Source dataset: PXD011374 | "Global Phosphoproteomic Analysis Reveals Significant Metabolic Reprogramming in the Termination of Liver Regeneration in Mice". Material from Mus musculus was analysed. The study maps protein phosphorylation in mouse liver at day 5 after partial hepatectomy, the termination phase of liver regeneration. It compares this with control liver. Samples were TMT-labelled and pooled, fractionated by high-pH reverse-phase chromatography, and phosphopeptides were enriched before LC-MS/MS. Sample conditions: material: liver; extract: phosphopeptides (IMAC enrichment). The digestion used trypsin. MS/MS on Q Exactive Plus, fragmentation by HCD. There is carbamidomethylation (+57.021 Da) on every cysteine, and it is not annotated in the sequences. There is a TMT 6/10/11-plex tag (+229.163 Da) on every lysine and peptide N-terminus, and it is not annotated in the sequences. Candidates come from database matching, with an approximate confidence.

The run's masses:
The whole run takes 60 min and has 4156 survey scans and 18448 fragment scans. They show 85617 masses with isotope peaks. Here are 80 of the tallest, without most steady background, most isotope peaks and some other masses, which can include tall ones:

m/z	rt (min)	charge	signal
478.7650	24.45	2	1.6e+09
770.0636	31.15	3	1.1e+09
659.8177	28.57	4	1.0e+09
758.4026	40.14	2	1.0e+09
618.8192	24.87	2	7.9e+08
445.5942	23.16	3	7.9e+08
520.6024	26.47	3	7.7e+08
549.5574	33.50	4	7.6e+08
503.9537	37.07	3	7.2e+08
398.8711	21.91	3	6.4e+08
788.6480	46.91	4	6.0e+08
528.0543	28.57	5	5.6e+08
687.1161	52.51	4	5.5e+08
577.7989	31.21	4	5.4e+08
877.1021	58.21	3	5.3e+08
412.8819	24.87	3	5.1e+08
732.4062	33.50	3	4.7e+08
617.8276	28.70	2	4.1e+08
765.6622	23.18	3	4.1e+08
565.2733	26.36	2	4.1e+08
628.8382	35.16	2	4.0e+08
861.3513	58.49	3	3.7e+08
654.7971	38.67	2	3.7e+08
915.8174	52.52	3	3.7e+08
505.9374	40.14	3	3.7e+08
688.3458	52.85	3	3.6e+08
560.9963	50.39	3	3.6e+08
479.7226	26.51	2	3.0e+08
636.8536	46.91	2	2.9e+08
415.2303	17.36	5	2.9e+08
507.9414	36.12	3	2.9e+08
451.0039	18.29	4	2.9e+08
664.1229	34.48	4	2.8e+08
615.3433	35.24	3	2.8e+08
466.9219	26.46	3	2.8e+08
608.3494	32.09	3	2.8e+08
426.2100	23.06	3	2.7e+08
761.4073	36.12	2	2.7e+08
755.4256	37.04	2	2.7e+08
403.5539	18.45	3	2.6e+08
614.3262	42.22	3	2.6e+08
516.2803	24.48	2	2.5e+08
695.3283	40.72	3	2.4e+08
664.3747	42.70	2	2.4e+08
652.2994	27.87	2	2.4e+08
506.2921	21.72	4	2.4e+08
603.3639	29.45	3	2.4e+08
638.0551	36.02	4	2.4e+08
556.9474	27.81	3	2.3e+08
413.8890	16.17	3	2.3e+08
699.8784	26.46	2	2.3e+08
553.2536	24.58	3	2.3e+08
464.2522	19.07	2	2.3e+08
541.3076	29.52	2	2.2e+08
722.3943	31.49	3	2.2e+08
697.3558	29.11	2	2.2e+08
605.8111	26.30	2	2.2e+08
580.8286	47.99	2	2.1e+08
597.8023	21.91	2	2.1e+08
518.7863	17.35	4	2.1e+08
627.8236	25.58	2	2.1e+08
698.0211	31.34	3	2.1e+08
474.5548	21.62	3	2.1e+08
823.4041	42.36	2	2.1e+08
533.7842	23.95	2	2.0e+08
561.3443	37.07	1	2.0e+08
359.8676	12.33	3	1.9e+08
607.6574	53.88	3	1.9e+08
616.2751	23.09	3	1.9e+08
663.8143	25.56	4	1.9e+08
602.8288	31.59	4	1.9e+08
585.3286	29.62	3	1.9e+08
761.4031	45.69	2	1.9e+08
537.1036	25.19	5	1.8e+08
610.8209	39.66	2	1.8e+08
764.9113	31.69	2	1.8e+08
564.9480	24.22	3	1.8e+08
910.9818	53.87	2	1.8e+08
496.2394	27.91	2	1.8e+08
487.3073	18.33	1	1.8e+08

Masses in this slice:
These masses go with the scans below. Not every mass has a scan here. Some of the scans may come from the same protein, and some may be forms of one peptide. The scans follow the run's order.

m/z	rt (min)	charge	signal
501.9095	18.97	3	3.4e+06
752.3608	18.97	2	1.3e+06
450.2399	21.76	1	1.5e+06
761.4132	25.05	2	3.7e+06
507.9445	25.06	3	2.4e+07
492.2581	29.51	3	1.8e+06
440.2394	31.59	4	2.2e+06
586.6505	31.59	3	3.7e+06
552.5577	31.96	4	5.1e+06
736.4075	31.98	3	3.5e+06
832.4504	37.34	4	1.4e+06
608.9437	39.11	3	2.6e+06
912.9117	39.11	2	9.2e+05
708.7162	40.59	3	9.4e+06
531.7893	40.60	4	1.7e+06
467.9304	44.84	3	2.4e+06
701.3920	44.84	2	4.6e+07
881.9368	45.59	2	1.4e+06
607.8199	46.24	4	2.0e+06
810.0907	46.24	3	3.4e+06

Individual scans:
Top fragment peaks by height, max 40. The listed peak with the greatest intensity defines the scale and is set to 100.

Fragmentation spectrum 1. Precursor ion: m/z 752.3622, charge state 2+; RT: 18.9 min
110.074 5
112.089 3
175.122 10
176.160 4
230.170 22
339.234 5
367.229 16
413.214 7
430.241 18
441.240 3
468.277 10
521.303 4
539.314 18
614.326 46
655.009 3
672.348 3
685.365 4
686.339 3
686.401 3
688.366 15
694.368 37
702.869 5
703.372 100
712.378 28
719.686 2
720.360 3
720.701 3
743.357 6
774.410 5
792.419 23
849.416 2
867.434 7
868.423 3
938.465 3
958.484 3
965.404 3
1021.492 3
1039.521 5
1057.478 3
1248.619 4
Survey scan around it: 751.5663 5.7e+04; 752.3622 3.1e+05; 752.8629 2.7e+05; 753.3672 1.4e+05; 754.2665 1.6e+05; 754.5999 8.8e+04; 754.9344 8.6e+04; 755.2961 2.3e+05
Best match: HTAPSS[Phospho]PSPGTR
Confidence: 0.95
Source protein: Transforming growth factor-beta receptor-associated protein 1 (Tgfbrap1, Q3UR70)
Annotation: 175.122 [y1], 230.170 [whole tag], 339.234 [a1], 367.229 [b1], 413.214 [y4-NH3], 430.241 [y4], 468.277 [b2], 521.303 [b3-H2O], 539.314 [b3], 614.326 [y6], 703.372 [parent-H3PO4 2+], 743.357 [parent-H2O 2+], 792.419 [b6-H3PO4], 867.434 [y9-H3PO4], 938.465 [y10-H3PO4], 965.404 [y9], 1039.521 [y11-H3PO4]

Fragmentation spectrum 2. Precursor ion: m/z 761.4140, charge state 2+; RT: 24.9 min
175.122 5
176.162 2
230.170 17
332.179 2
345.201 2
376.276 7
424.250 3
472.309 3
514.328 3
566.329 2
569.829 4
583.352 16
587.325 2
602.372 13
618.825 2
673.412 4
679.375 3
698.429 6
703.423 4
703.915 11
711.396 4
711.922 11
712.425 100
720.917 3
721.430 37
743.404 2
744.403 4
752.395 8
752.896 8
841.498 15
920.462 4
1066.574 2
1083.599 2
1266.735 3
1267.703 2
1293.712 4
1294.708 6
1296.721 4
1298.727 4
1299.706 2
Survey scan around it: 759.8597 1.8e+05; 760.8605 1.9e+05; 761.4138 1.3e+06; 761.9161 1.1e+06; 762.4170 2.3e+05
Best match: QRS[Phospho]PAAPEK
Confidence: 0.99
Source protein: Cytosolic endo-beta-N-acetylglucosaminidase (Engase, Q8BX80)
Annotation: 230.170 [whole tag], 376.276 [y1], 514.328 [b2], 583.352 [b3-H3PO4], 602.372 [y3], 673.412 [y4], 712.425 [parent-H3PO4 2+], 752.896 [parent-NH3 2+], 841.498 [y6], 920.462 [b6]

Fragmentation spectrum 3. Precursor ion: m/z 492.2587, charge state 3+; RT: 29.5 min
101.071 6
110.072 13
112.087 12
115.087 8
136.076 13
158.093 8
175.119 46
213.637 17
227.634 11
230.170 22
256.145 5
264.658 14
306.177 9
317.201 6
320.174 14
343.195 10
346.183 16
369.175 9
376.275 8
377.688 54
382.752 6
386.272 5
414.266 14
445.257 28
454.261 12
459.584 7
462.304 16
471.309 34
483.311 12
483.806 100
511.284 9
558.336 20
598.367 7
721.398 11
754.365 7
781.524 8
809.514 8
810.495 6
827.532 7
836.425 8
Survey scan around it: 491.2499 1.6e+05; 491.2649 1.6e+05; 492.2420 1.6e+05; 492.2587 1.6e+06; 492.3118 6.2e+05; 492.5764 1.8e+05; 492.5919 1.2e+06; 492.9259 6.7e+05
Best match: SHGQDYLVGNR
Confidence: 0.99
Source protein: Glutathione S-transferase A3 (Gsta3, P30115) (or a close relative)
Annotation: 101.071 [immonium Q], 110.072 [immonium H], 112.087 [immonium R-NH3], 136.076 [immonium Y], 158.093 [y1-NH3], 175.119 [y1], 227.634 [b2 2+], 230.170 [whole tag], 256.145 [b3 2+], 317.201 [b1], 320.174 [b4 2+], 346.183 [y3], 369.175 [b5-NH3 2+], 377.688 [b5 2+], 454.261 [b2], 511.284 [b3], 558.336 [y5], 721.398 [y6], 754.365 [b5], 836.425 [y7]

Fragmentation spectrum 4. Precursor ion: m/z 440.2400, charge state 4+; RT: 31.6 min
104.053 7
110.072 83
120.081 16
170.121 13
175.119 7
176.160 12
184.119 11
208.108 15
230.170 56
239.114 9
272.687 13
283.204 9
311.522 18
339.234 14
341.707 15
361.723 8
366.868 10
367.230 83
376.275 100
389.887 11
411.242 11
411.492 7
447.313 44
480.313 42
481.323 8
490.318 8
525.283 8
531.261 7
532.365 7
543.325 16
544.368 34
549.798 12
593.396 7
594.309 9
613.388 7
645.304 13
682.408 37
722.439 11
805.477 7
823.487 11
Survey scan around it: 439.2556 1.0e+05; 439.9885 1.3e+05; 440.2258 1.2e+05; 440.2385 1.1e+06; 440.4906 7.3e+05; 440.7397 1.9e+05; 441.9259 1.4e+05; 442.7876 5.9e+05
Best match: HLLETHSS[Phospho]PAK
Confidence: 0.85
Next best: HLLETHS[Phospho]SPAK 0.10
The fragments leave the site open.
Source protein: Aftiphilin (Aftph, Q80WT5)
Annotation (top candidate): 110.072 [immonium H], 184.119 [b1 2+], 230.170 [whole tag], 239.114 [int TH], 272.687 [y3 2+], 339.234 [a1], 361.723 [b4 2+], 367.230 [b1], 376.275 [y1], 447.313 [y2], 480.313 [b2], 544.368 [y3], 593.396 [b3], 613.388 [y4-H3PO4], 722.439 [b4], 805.477 [b5-H2O], 823.487 [b5]

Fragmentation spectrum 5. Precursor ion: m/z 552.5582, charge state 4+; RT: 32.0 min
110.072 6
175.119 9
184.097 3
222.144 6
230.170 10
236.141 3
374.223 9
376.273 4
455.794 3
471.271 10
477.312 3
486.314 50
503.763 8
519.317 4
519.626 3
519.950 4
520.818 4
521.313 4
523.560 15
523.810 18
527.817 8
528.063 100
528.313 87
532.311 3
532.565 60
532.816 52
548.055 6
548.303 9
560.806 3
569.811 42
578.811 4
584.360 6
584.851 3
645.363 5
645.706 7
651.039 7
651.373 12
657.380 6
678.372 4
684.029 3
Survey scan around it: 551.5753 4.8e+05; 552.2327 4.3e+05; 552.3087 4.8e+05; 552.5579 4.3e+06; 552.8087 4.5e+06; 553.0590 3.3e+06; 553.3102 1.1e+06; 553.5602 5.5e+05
Best match: GSPLSNRQS[Phospho]PQTLKR
Confidence: 0.70
Next best: GSPLS[Phospho]NRQSPQTLKR 0.20; GSPLSNRQSPQT[Phospho]LKR 0.05
The fragments leave the site open.
Source protein: Serine/threonine-protein kinase VRK3 (Vrk3, Q8K3G5)
Annotation (top candidate): 175.119 [y1], 230.170 [whole tag], 374.223 [b2], 471.271 [b3], 477.312 [y6-H2O 2+], 486.314 [y6 2+], 520.818 [y7-H3PO4 2+], 528.063 [parent-H3PO4 4+], 528.313 [parent-H3PO4 4+ 13C], 548.055 [parent-H2O 4+], 548.303 [parent-NH3 4+], 560.806 [y7-H2O 2+], 569.811 [y7 2+], 584.360 [b4], 584.851 [y8-H3PO4 2+], 678.372 [b14 3+]

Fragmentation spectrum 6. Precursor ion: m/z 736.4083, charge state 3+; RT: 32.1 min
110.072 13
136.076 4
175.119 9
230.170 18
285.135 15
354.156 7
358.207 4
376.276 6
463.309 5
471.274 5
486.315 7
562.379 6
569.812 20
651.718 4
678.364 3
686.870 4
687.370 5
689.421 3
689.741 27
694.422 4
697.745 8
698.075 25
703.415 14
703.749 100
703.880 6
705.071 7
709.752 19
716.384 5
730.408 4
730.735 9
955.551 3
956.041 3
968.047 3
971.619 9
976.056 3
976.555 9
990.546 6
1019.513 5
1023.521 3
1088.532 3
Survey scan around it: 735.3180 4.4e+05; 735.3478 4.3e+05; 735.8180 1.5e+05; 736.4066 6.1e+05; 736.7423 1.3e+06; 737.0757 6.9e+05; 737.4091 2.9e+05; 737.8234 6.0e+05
Best match: GSPLS[Phospho]NRQSPQTLKR
Confidence: 0.35
Next best: GSPLSNRQS[Phospho]PQTLKR 0.15; GS[Phospho]PLSNRQSPQTLKR 0.10
The fragments leave the site open.
Source protein: Serine/threonine-protein kinase VRK3 (Vrk3, Q8K3G5), if the peptide is right
Annotation (top candidate): 175.119 [y1], 230.170 [whole tag], 471.274 [b3], 486.315 [y6 2+], 569.812 [b9-H3PO4 2+], 703.749 [parent-H3PO4 3+], 730.408 [parent-H2O 3+], 730.735 [parent-NH3 3+], 968.047 [b14-H3PO4 2+], 971.619 [y6]

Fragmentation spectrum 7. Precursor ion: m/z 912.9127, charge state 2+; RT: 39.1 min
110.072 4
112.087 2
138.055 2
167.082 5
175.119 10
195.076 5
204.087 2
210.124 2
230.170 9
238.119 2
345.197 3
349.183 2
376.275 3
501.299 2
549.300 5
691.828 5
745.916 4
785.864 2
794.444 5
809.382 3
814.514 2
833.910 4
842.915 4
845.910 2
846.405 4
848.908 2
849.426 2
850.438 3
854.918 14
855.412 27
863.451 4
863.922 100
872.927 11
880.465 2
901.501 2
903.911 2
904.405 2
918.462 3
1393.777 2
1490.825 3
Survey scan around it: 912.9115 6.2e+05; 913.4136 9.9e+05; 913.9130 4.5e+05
Best match: DRFSNS[Phospho]MESLSSR
Confidence: 0.55
Next best: DRFS[Phospho]NSMESLSSR 0.45
The fragments leave the site open.
Source protein: Inactive tyrosine-protein kinase PEAK1 (Peak1, Q69Z38)
Annotation (top candidate): 112.087 [immonium R-NH3], 175.119 [y1], 230.170 [whole tag], 345.197 [b1], 349.183 [y3], 501.299 [b2], 549.300 [y5], 691.828 [y12-H3PO4 2+], 809.382 [y7], 863.922 [parent-H3PO4 2+], 903.911 [parent-H2O 2+], 904.405 [parent-NH3 2+], 918.462 [b6-H3PO4]

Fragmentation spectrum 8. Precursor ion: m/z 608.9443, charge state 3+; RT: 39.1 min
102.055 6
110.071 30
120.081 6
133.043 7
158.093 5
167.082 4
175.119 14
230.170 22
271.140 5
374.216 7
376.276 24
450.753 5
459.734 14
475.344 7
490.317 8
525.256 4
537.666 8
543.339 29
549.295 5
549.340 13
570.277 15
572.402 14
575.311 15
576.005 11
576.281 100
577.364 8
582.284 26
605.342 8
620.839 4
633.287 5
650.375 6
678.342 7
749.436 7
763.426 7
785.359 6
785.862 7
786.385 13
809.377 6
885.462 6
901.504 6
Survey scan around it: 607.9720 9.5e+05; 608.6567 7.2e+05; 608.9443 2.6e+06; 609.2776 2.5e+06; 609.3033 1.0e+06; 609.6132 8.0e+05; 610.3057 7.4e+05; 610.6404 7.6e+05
Best match: DRFSNS[Phospho]MESLSSR
Confidence: 0.65
Next best: DRFS[Phospho]NSMESLSSR 0.25
The fragments leave the site open.
Source protein: Inactive tyrosine-protein kinase PEAK1 (Peak1, Q69Z38)
Annotation (top candidate): 102.055 [immonium E], 120.081 [immonium F], 158.093 [y1-NH3], 175.119 [y1], 230.170 [whole tag], 459.734 [b6-H3PO4 2+], 525.256 [b7-H3PO4 2+], 549.295 [y5], 576.281 [parent-H3PO4 3+], 633.287 [b9-H3PO4 2+], 678.342 [y6], 809.377 [y7]

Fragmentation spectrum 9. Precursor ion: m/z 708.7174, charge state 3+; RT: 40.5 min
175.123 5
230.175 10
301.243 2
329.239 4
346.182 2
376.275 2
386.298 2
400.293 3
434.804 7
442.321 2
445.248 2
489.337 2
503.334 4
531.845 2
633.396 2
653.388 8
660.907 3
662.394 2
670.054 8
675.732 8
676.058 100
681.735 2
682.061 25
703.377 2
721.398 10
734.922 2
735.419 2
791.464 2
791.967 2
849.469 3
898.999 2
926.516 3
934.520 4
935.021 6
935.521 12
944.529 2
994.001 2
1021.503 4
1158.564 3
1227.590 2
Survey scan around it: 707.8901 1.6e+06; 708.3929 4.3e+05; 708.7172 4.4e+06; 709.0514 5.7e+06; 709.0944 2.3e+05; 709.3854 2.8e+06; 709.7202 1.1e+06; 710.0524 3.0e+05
Best match: VLKS[Phospho]HGQDYLVGNR
Confidence: 0.99
Source protein: Glutathione S-transferase A3 (Gsta3, P30115) (or a close relative)
Annotation: 301.243 [a1], 329.239 [b1], 346.182 [y3], 400.293 [b3 2+], 434.804 [b4-H3PO4 2+], 442.321 [b2], 445.248 [y4], 503.334 [b5-H3PO4 2+], 531.845 [b6-H3PO4 2+], 653.388 [b8-H3PO4 2+], 676.058 [parent-H3PO4 3+], 721.398 [y6], 734.922 [b9-H3PO4 2+], 735.419 [b9-H3PO4 2+ 13C], 791.464 [b10-H3PO4 2+], 791.967 [b10-H3PO4 2+ 13C], 849.469 [y13-H3PO4 2+], 1021.503 [y9], 1158.564 [y10], 1227.590 [y11-H3PO4]

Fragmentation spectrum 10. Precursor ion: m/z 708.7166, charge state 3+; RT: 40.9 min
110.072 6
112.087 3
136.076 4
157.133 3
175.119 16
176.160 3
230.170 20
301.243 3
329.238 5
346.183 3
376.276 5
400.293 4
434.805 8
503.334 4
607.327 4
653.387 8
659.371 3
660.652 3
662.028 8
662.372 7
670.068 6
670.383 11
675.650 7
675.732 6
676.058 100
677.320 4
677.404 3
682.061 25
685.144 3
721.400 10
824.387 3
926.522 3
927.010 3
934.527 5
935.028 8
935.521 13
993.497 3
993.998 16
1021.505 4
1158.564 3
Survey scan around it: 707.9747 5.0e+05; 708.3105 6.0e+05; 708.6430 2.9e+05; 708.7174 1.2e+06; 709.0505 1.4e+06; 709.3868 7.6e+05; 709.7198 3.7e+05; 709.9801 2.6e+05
The same precursor as scan 9 and at about the same time. The peaks in common include that scan's b1, b3 2+, y3, y6, y9 and y10.
Best match: VLKS[Phospho]HGQDYLVGNR
Confidence: 0.99
Source protein: Glutathione S-transferase A3 (Gsta3, P30115) (or a close relative)
Annotation: 110.072 [immonium H], 112.087 [immonium R-NH3], 136.076 [immonium Y], 175.119 [y1], 230.170 [whole tag], 301.243 [a1], 329.238 [b1], 346.183 [y3], 400.293 [b3 2+], 434.805 [b4-H3PO4 2+], 503.334 [b5-H3PO4 2+], 653.387 [b8-H3PO4 2+], 676.058 [parent-H3PO4 3+], 721.400 [y6], 926.522 [b13-H3PO4 2+], 1021.505 [y9], 1158.564 [y10]

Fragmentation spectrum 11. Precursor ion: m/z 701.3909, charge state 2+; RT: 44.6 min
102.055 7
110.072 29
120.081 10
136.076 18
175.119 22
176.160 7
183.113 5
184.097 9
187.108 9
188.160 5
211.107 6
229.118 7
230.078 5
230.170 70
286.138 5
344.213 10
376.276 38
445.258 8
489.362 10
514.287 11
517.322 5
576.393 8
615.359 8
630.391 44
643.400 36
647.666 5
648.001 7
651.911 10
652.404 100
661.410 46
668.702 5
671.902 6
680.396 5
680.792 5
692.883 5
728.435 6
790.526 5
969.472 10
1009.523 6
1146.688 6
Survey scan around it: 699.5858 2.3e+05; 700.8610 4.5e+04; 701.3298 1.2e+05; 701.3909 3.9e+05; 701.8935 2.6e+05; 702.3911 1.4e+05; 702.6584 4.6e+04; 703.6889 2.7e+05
Best match: NTS[Phospho]TLSLK
Confidence: 0.95
Source protein: TLC domain-containing protein 2 (Tlcd2, Q8VC26)
Annotation: 230.170 [whole tag], 344.213 [b1], 376.276 [y1], 445.258 [b2], 489.362 [y2], 514.287 [b3-H3PO4], 576.393 [y3], 652.404 [parent-H3PO4 2+], 692.883 [parent-NH3 2+], 790.526 [y5]

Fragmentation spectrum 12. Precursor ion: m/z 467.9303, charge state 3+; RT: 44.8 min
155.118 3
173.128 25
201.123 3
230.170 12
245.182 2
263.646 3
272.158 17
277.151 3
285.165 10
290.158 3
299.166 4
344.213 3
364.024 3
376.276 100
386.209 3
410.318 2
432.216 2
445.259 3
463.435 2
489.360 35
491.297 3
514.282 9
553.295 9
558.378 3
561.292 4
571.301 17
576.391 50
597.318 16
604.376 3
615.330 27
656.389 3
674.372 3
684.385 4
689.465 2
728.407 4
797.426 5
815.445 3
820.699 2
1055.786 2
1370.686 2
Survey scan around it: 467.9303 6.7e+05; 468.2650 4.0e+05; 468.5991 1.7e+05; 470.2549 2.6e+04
The same neutral mass as scan 11, in a different charge state and at about the same time. Shared peaks include scan 11's b1, b2, y1, y2 and y3.
Best match: NTS[Phospho]TLSLK
Confidence: 0.90
Next best: NTST[Phospho]LSLK 0.10
The fragments leave the site open.
Source protein: TLC domain-containing protein 2 (Tlcd2, Q8VC26)
Annotation (top candidate): 173.128 [int LS-CO], 201.123 [int LS], 230.170 [whole tag], 245.182 [y2 2+], 344.213 [b1], 376.276 [y1], 445.259 [b2], 489.360 [y2], 514.282 [b3-H3PO4], 558.378 [y3-H2O], 576.391 [y3], 615.330 [b4-H3PO4], 689.465 [y4], 728.407 [b5-H3PO4], 815.445 [b6-H3PO4]

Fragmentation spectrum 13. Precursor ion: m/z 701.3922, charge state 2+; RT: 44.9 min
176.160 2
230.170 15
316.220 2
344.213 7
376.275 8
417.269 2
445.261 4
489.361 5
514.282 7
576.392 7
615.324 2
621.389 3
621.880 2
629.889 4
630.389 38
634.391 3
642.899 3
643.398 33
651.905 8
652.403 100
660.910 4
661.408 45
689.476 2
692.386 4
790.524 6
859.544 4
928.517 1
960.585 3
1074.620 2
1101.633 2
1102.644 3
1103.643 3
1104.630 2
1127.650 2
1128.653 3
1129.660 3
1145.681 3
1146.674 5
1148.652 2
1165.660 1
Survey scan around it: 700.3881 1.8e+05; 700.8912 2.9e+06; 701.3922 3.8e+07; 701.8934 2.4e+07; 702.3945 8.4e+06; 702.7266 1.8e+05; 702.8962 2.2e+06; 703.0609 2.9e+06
The same neutral mass as scan 12, in a different charge state and at about the same time. The peaks in common include that scan's b1, b2, y1, y2, y3 and y4.
Best match: NTS[Phospho]TLSLK
Confidence: 0.98
Source protein: TLC domain-containing protein 2 (Tlcd2, Q8VC26)
Annotation: 230.170 [whole tag], 316.220 [a1], 344.213 [b1], 376.275 [y1], 417.269 [a2], 445.261 [b2], 489.361 [y2], 514.282 [b3-H3PO4], 576.392 [y3], 652.403 [parent-H3PO4 2+], 689.476 [y4], 692.386 [parent-H2O 2+], 790.524 [y5], 859.544 [y6-H3PO4], 960.585 [y7-H3PO4]

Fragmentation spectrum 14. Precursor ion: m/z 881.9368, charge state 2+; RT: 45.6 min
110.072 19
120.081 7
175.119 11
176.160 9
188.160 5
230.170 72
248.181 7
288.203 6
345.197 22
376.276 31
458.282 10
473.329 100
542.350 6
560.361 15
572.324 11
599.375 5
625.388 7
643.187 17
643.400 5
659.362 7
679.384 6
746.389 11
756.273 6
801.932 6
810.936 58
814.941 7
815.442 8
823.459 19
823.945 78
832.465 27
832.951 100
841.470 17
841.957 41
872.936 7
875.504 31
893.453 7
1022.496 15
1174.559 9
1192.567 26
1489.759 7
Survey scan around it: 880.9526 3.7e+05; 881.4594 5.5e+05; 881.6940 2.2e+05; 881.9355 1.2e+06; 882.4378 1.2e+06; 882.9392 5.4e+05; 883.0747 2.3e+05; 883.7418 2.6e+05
Best match: DLNSSFET[Phospho]SPK
Confidence: 0.65
Next best: DLNSSFETS[Phospho]PK 0.35
The fragments leave the site open.
Source protein: Serine/threonine-protein kinase VRK3 (Vrk3, Q8K3G5)
Annotation (top candidate): 120.081 [immonium F], 230.170 [whole tag], 345.197 [b1], 376.276 [y1], 458.282 [b2], 473.329 [y2], 542.350 [y3-H2O], 560.361 [y3], 572.324 [b3], 643.400 [y4-H3PO4], 659.362 [b4], 746.389 [b5], 832.951 [parent-H3PO4 2+], 872.936 [parent-H2O 2+], 893.453 [b6], 1022.496 [b7], 1192.567 [b9-H3PO4]

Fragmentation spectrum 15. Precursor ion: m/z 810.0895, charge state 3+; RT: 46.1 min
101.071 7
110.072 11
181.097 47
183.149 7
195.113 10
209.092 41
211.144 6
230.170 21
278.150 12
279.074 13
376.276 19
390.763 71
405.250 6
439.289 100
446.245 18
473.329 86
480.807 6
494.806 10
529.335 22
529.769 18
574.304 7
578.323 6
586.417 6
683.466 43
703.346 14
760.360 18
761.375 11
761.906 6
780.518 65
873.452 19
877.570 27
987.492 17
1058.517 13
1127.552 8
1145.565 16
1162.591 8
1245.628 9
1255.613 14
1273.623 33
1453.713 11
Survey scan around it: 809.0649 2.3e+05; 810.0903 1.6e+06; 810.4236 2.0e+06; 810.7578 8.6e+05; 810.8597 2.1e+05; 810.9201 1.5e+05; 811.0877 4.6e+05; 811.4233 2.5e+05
Best match: TDQEGLNASQPT[Phospho]PPPLPK
Confidence: 0.99
Source protein: Inactive tyrosine-protein kinase PEAK1 (Peak1, Q69Z38)
Annotation: 101.071 [immonium Q], 183.149 [int PL-CO], 195.113 [int PP], 211.144 [int PL], 230.170 [whole tag], 279.074 [int PT[Phospho]], 376.276 [y1], 390.763 [y5 2+], 405.250 [int PPPL], 439.289 [y6 2+], 446.245 [b2], 473.329 [y2], 480.807 [y7-H3PO4 2+], 529.335 [y8-H3PO4 2+], 574.304 [b3], 578.323 [y8 2+], 586.417 [y3], 683.466 [y4], 703.346 [b4], 760.360 [b5], 780.518 [y5], 873.452 [b6], 877.570 [y6], 987.492 [b7], 1127.552 [b9-H2O], 1145.565 [b9], 1245.628 [a10], 1255.613 [b10-H2O], 1273.623 [b10], 1453.713 [b12-H3PO4]

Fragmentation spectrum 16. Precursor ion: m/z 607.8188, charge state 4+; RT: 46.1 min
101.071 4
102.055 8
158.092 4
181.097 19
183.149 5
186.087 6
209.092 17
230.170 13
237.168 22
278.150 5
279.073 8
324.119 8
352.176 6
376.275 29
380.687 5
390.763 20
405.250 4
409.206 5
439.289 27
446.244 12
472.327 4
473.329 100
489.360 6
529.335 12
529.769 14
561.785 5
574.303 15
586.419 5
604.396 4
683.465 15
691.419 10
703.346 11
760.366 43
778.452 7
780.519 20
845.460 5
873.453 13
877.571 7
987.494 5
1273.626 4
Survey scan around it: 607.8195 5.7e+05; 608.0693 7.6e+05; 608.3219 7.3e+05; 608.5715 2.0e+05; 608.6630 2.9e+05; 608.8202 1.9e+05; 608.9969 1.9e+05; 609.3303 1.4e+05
Same neutral mass as scan 15, in a different charge state and at about the same time. Shared peaks include scan 15's b10, y1, y2, y4, y5, y5 2+, y6 and y6 2+.
Best match: TDQEGLNASQPT[Phospho]PPPLPK
Confidence: 0.95
Source protein: Inactive tyrosine-protein kinase PEAK1 (Peak1, Q69Z38)
Annotation: 101.071 [immonium Q], 102.055 [immonium E], 158.092 [int NA-CO], 186.087 [int NA], 230.170 [whole tag], 237.168 [y2 2+], 279.073 [int PT[Phospho]], 376.275 [y1], 390.763 [y5 2+], 405.250 [int PPPL], 439.289 [y6 2+], 446.244 [b2], 473.329 [y2], 529.335 [y8-H3PO4 2+], 574.303 [b3], 683.465 [y4], 703.346 [b4], 760.366 [b5], 780.519 [y5], 845.460 [a6], 873.453 [b6], 877.571 [y6], 987.494 [b7], 1273.626 [b10]

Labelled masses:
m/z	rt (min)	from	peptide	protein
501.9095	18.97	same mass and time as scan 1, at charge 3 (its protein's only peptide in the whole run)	HTAPSS[Phospho]PSPGTR	Tgfbrap1 (rests on one peptide)
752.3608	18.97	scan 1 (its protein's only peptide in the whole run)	HTAPSS[Phospho]PSPGTR	Tgfbrap1 (rests on one peptide)
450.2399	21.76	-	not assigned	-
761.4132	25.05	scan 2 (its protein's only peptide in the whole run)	QRS[Phospho]PAAPEK	Engase (rests on one peptide)
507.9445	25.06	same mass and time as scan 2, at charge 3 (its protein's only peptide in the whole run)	QRS[Phospho]PAAPEK	Engase (rests on one peptide)
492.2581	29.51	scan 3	SHGQDYLVGNR	Gsta3 (or a close relative)
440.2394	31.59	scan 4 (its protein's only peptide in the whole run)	HLLETHSS[Phospho]PAK (site uncertain)	Aftph (rests on one peptide)
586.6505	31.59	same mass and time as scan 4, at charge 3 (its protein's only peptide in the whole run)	HLLETHSS[Phospho]PAK (site uncertain)	Aftph (rests on one peptide)
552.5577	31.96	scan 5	GSPLSNRQS[Phospho]PQTLKR (site uncertain)	Vrk3
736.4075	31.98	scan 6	GSPLS[Phospho]NRQSPQTLKR (only a guess)	Vrk3, if the peptide is right
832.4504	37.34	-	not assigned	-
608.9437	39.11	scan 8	DRFSNS[Phospho]MESLSSR (site uncertain)	Peak1
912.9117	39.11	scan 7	DRFSNS[Phospho]MESLSSR (site uncertain)	Peak1
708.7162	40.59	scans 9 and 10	VLKS[Phospho]HGQDYLVGNR	Gsta3 (or a close relative)
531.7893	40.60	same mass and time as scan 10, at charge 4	VLKS[Phospho]HGQDYLVGNR	Gsta3 (or a close relative)
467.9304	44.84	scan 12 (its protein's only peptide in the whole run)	NTS[Phospho]TLSLK (site uncertain)	Tlcd2 (rests on one peptide)
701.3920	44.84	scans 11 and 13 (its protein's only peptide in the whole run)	NTS[Phospho]TLSLK	Tlcd2 (rests on one peptide)
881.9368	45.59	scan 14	DLNSSFET[Phospho]SPK (site uncertain)	Vrk3
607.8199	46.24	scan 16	TDQEGLNASQPT[Phospho]PPPLPK	Peak1
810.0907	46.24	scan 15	TDQEGLNASQPT[Phospho]PPPLPK	Peak1

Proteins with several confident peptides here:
- Scans 3, 9 and 10: 2 peptides of Glutathione S-transferase A3 (Gsta3, P30115). These scans cover residues 139-152 of its 221 residues. Each could also come from a close relative.
- Scans 5 and 14: 2 peptides of Serine/threonine-protein kinase VRK3 (Vrk3, Q8K3G5). These scans cover residues 51-61 and 107-121 of its 453 residues. Scan 6 may belong here too.
- Scans 7, 8, 15 and 16: 2 peptides of Inactive tyrosine-protein kinase PEAK1 (Peak1, Q69Z38). These scans cover residues 1130-1147 and 1234-1246 of its 1735 residues.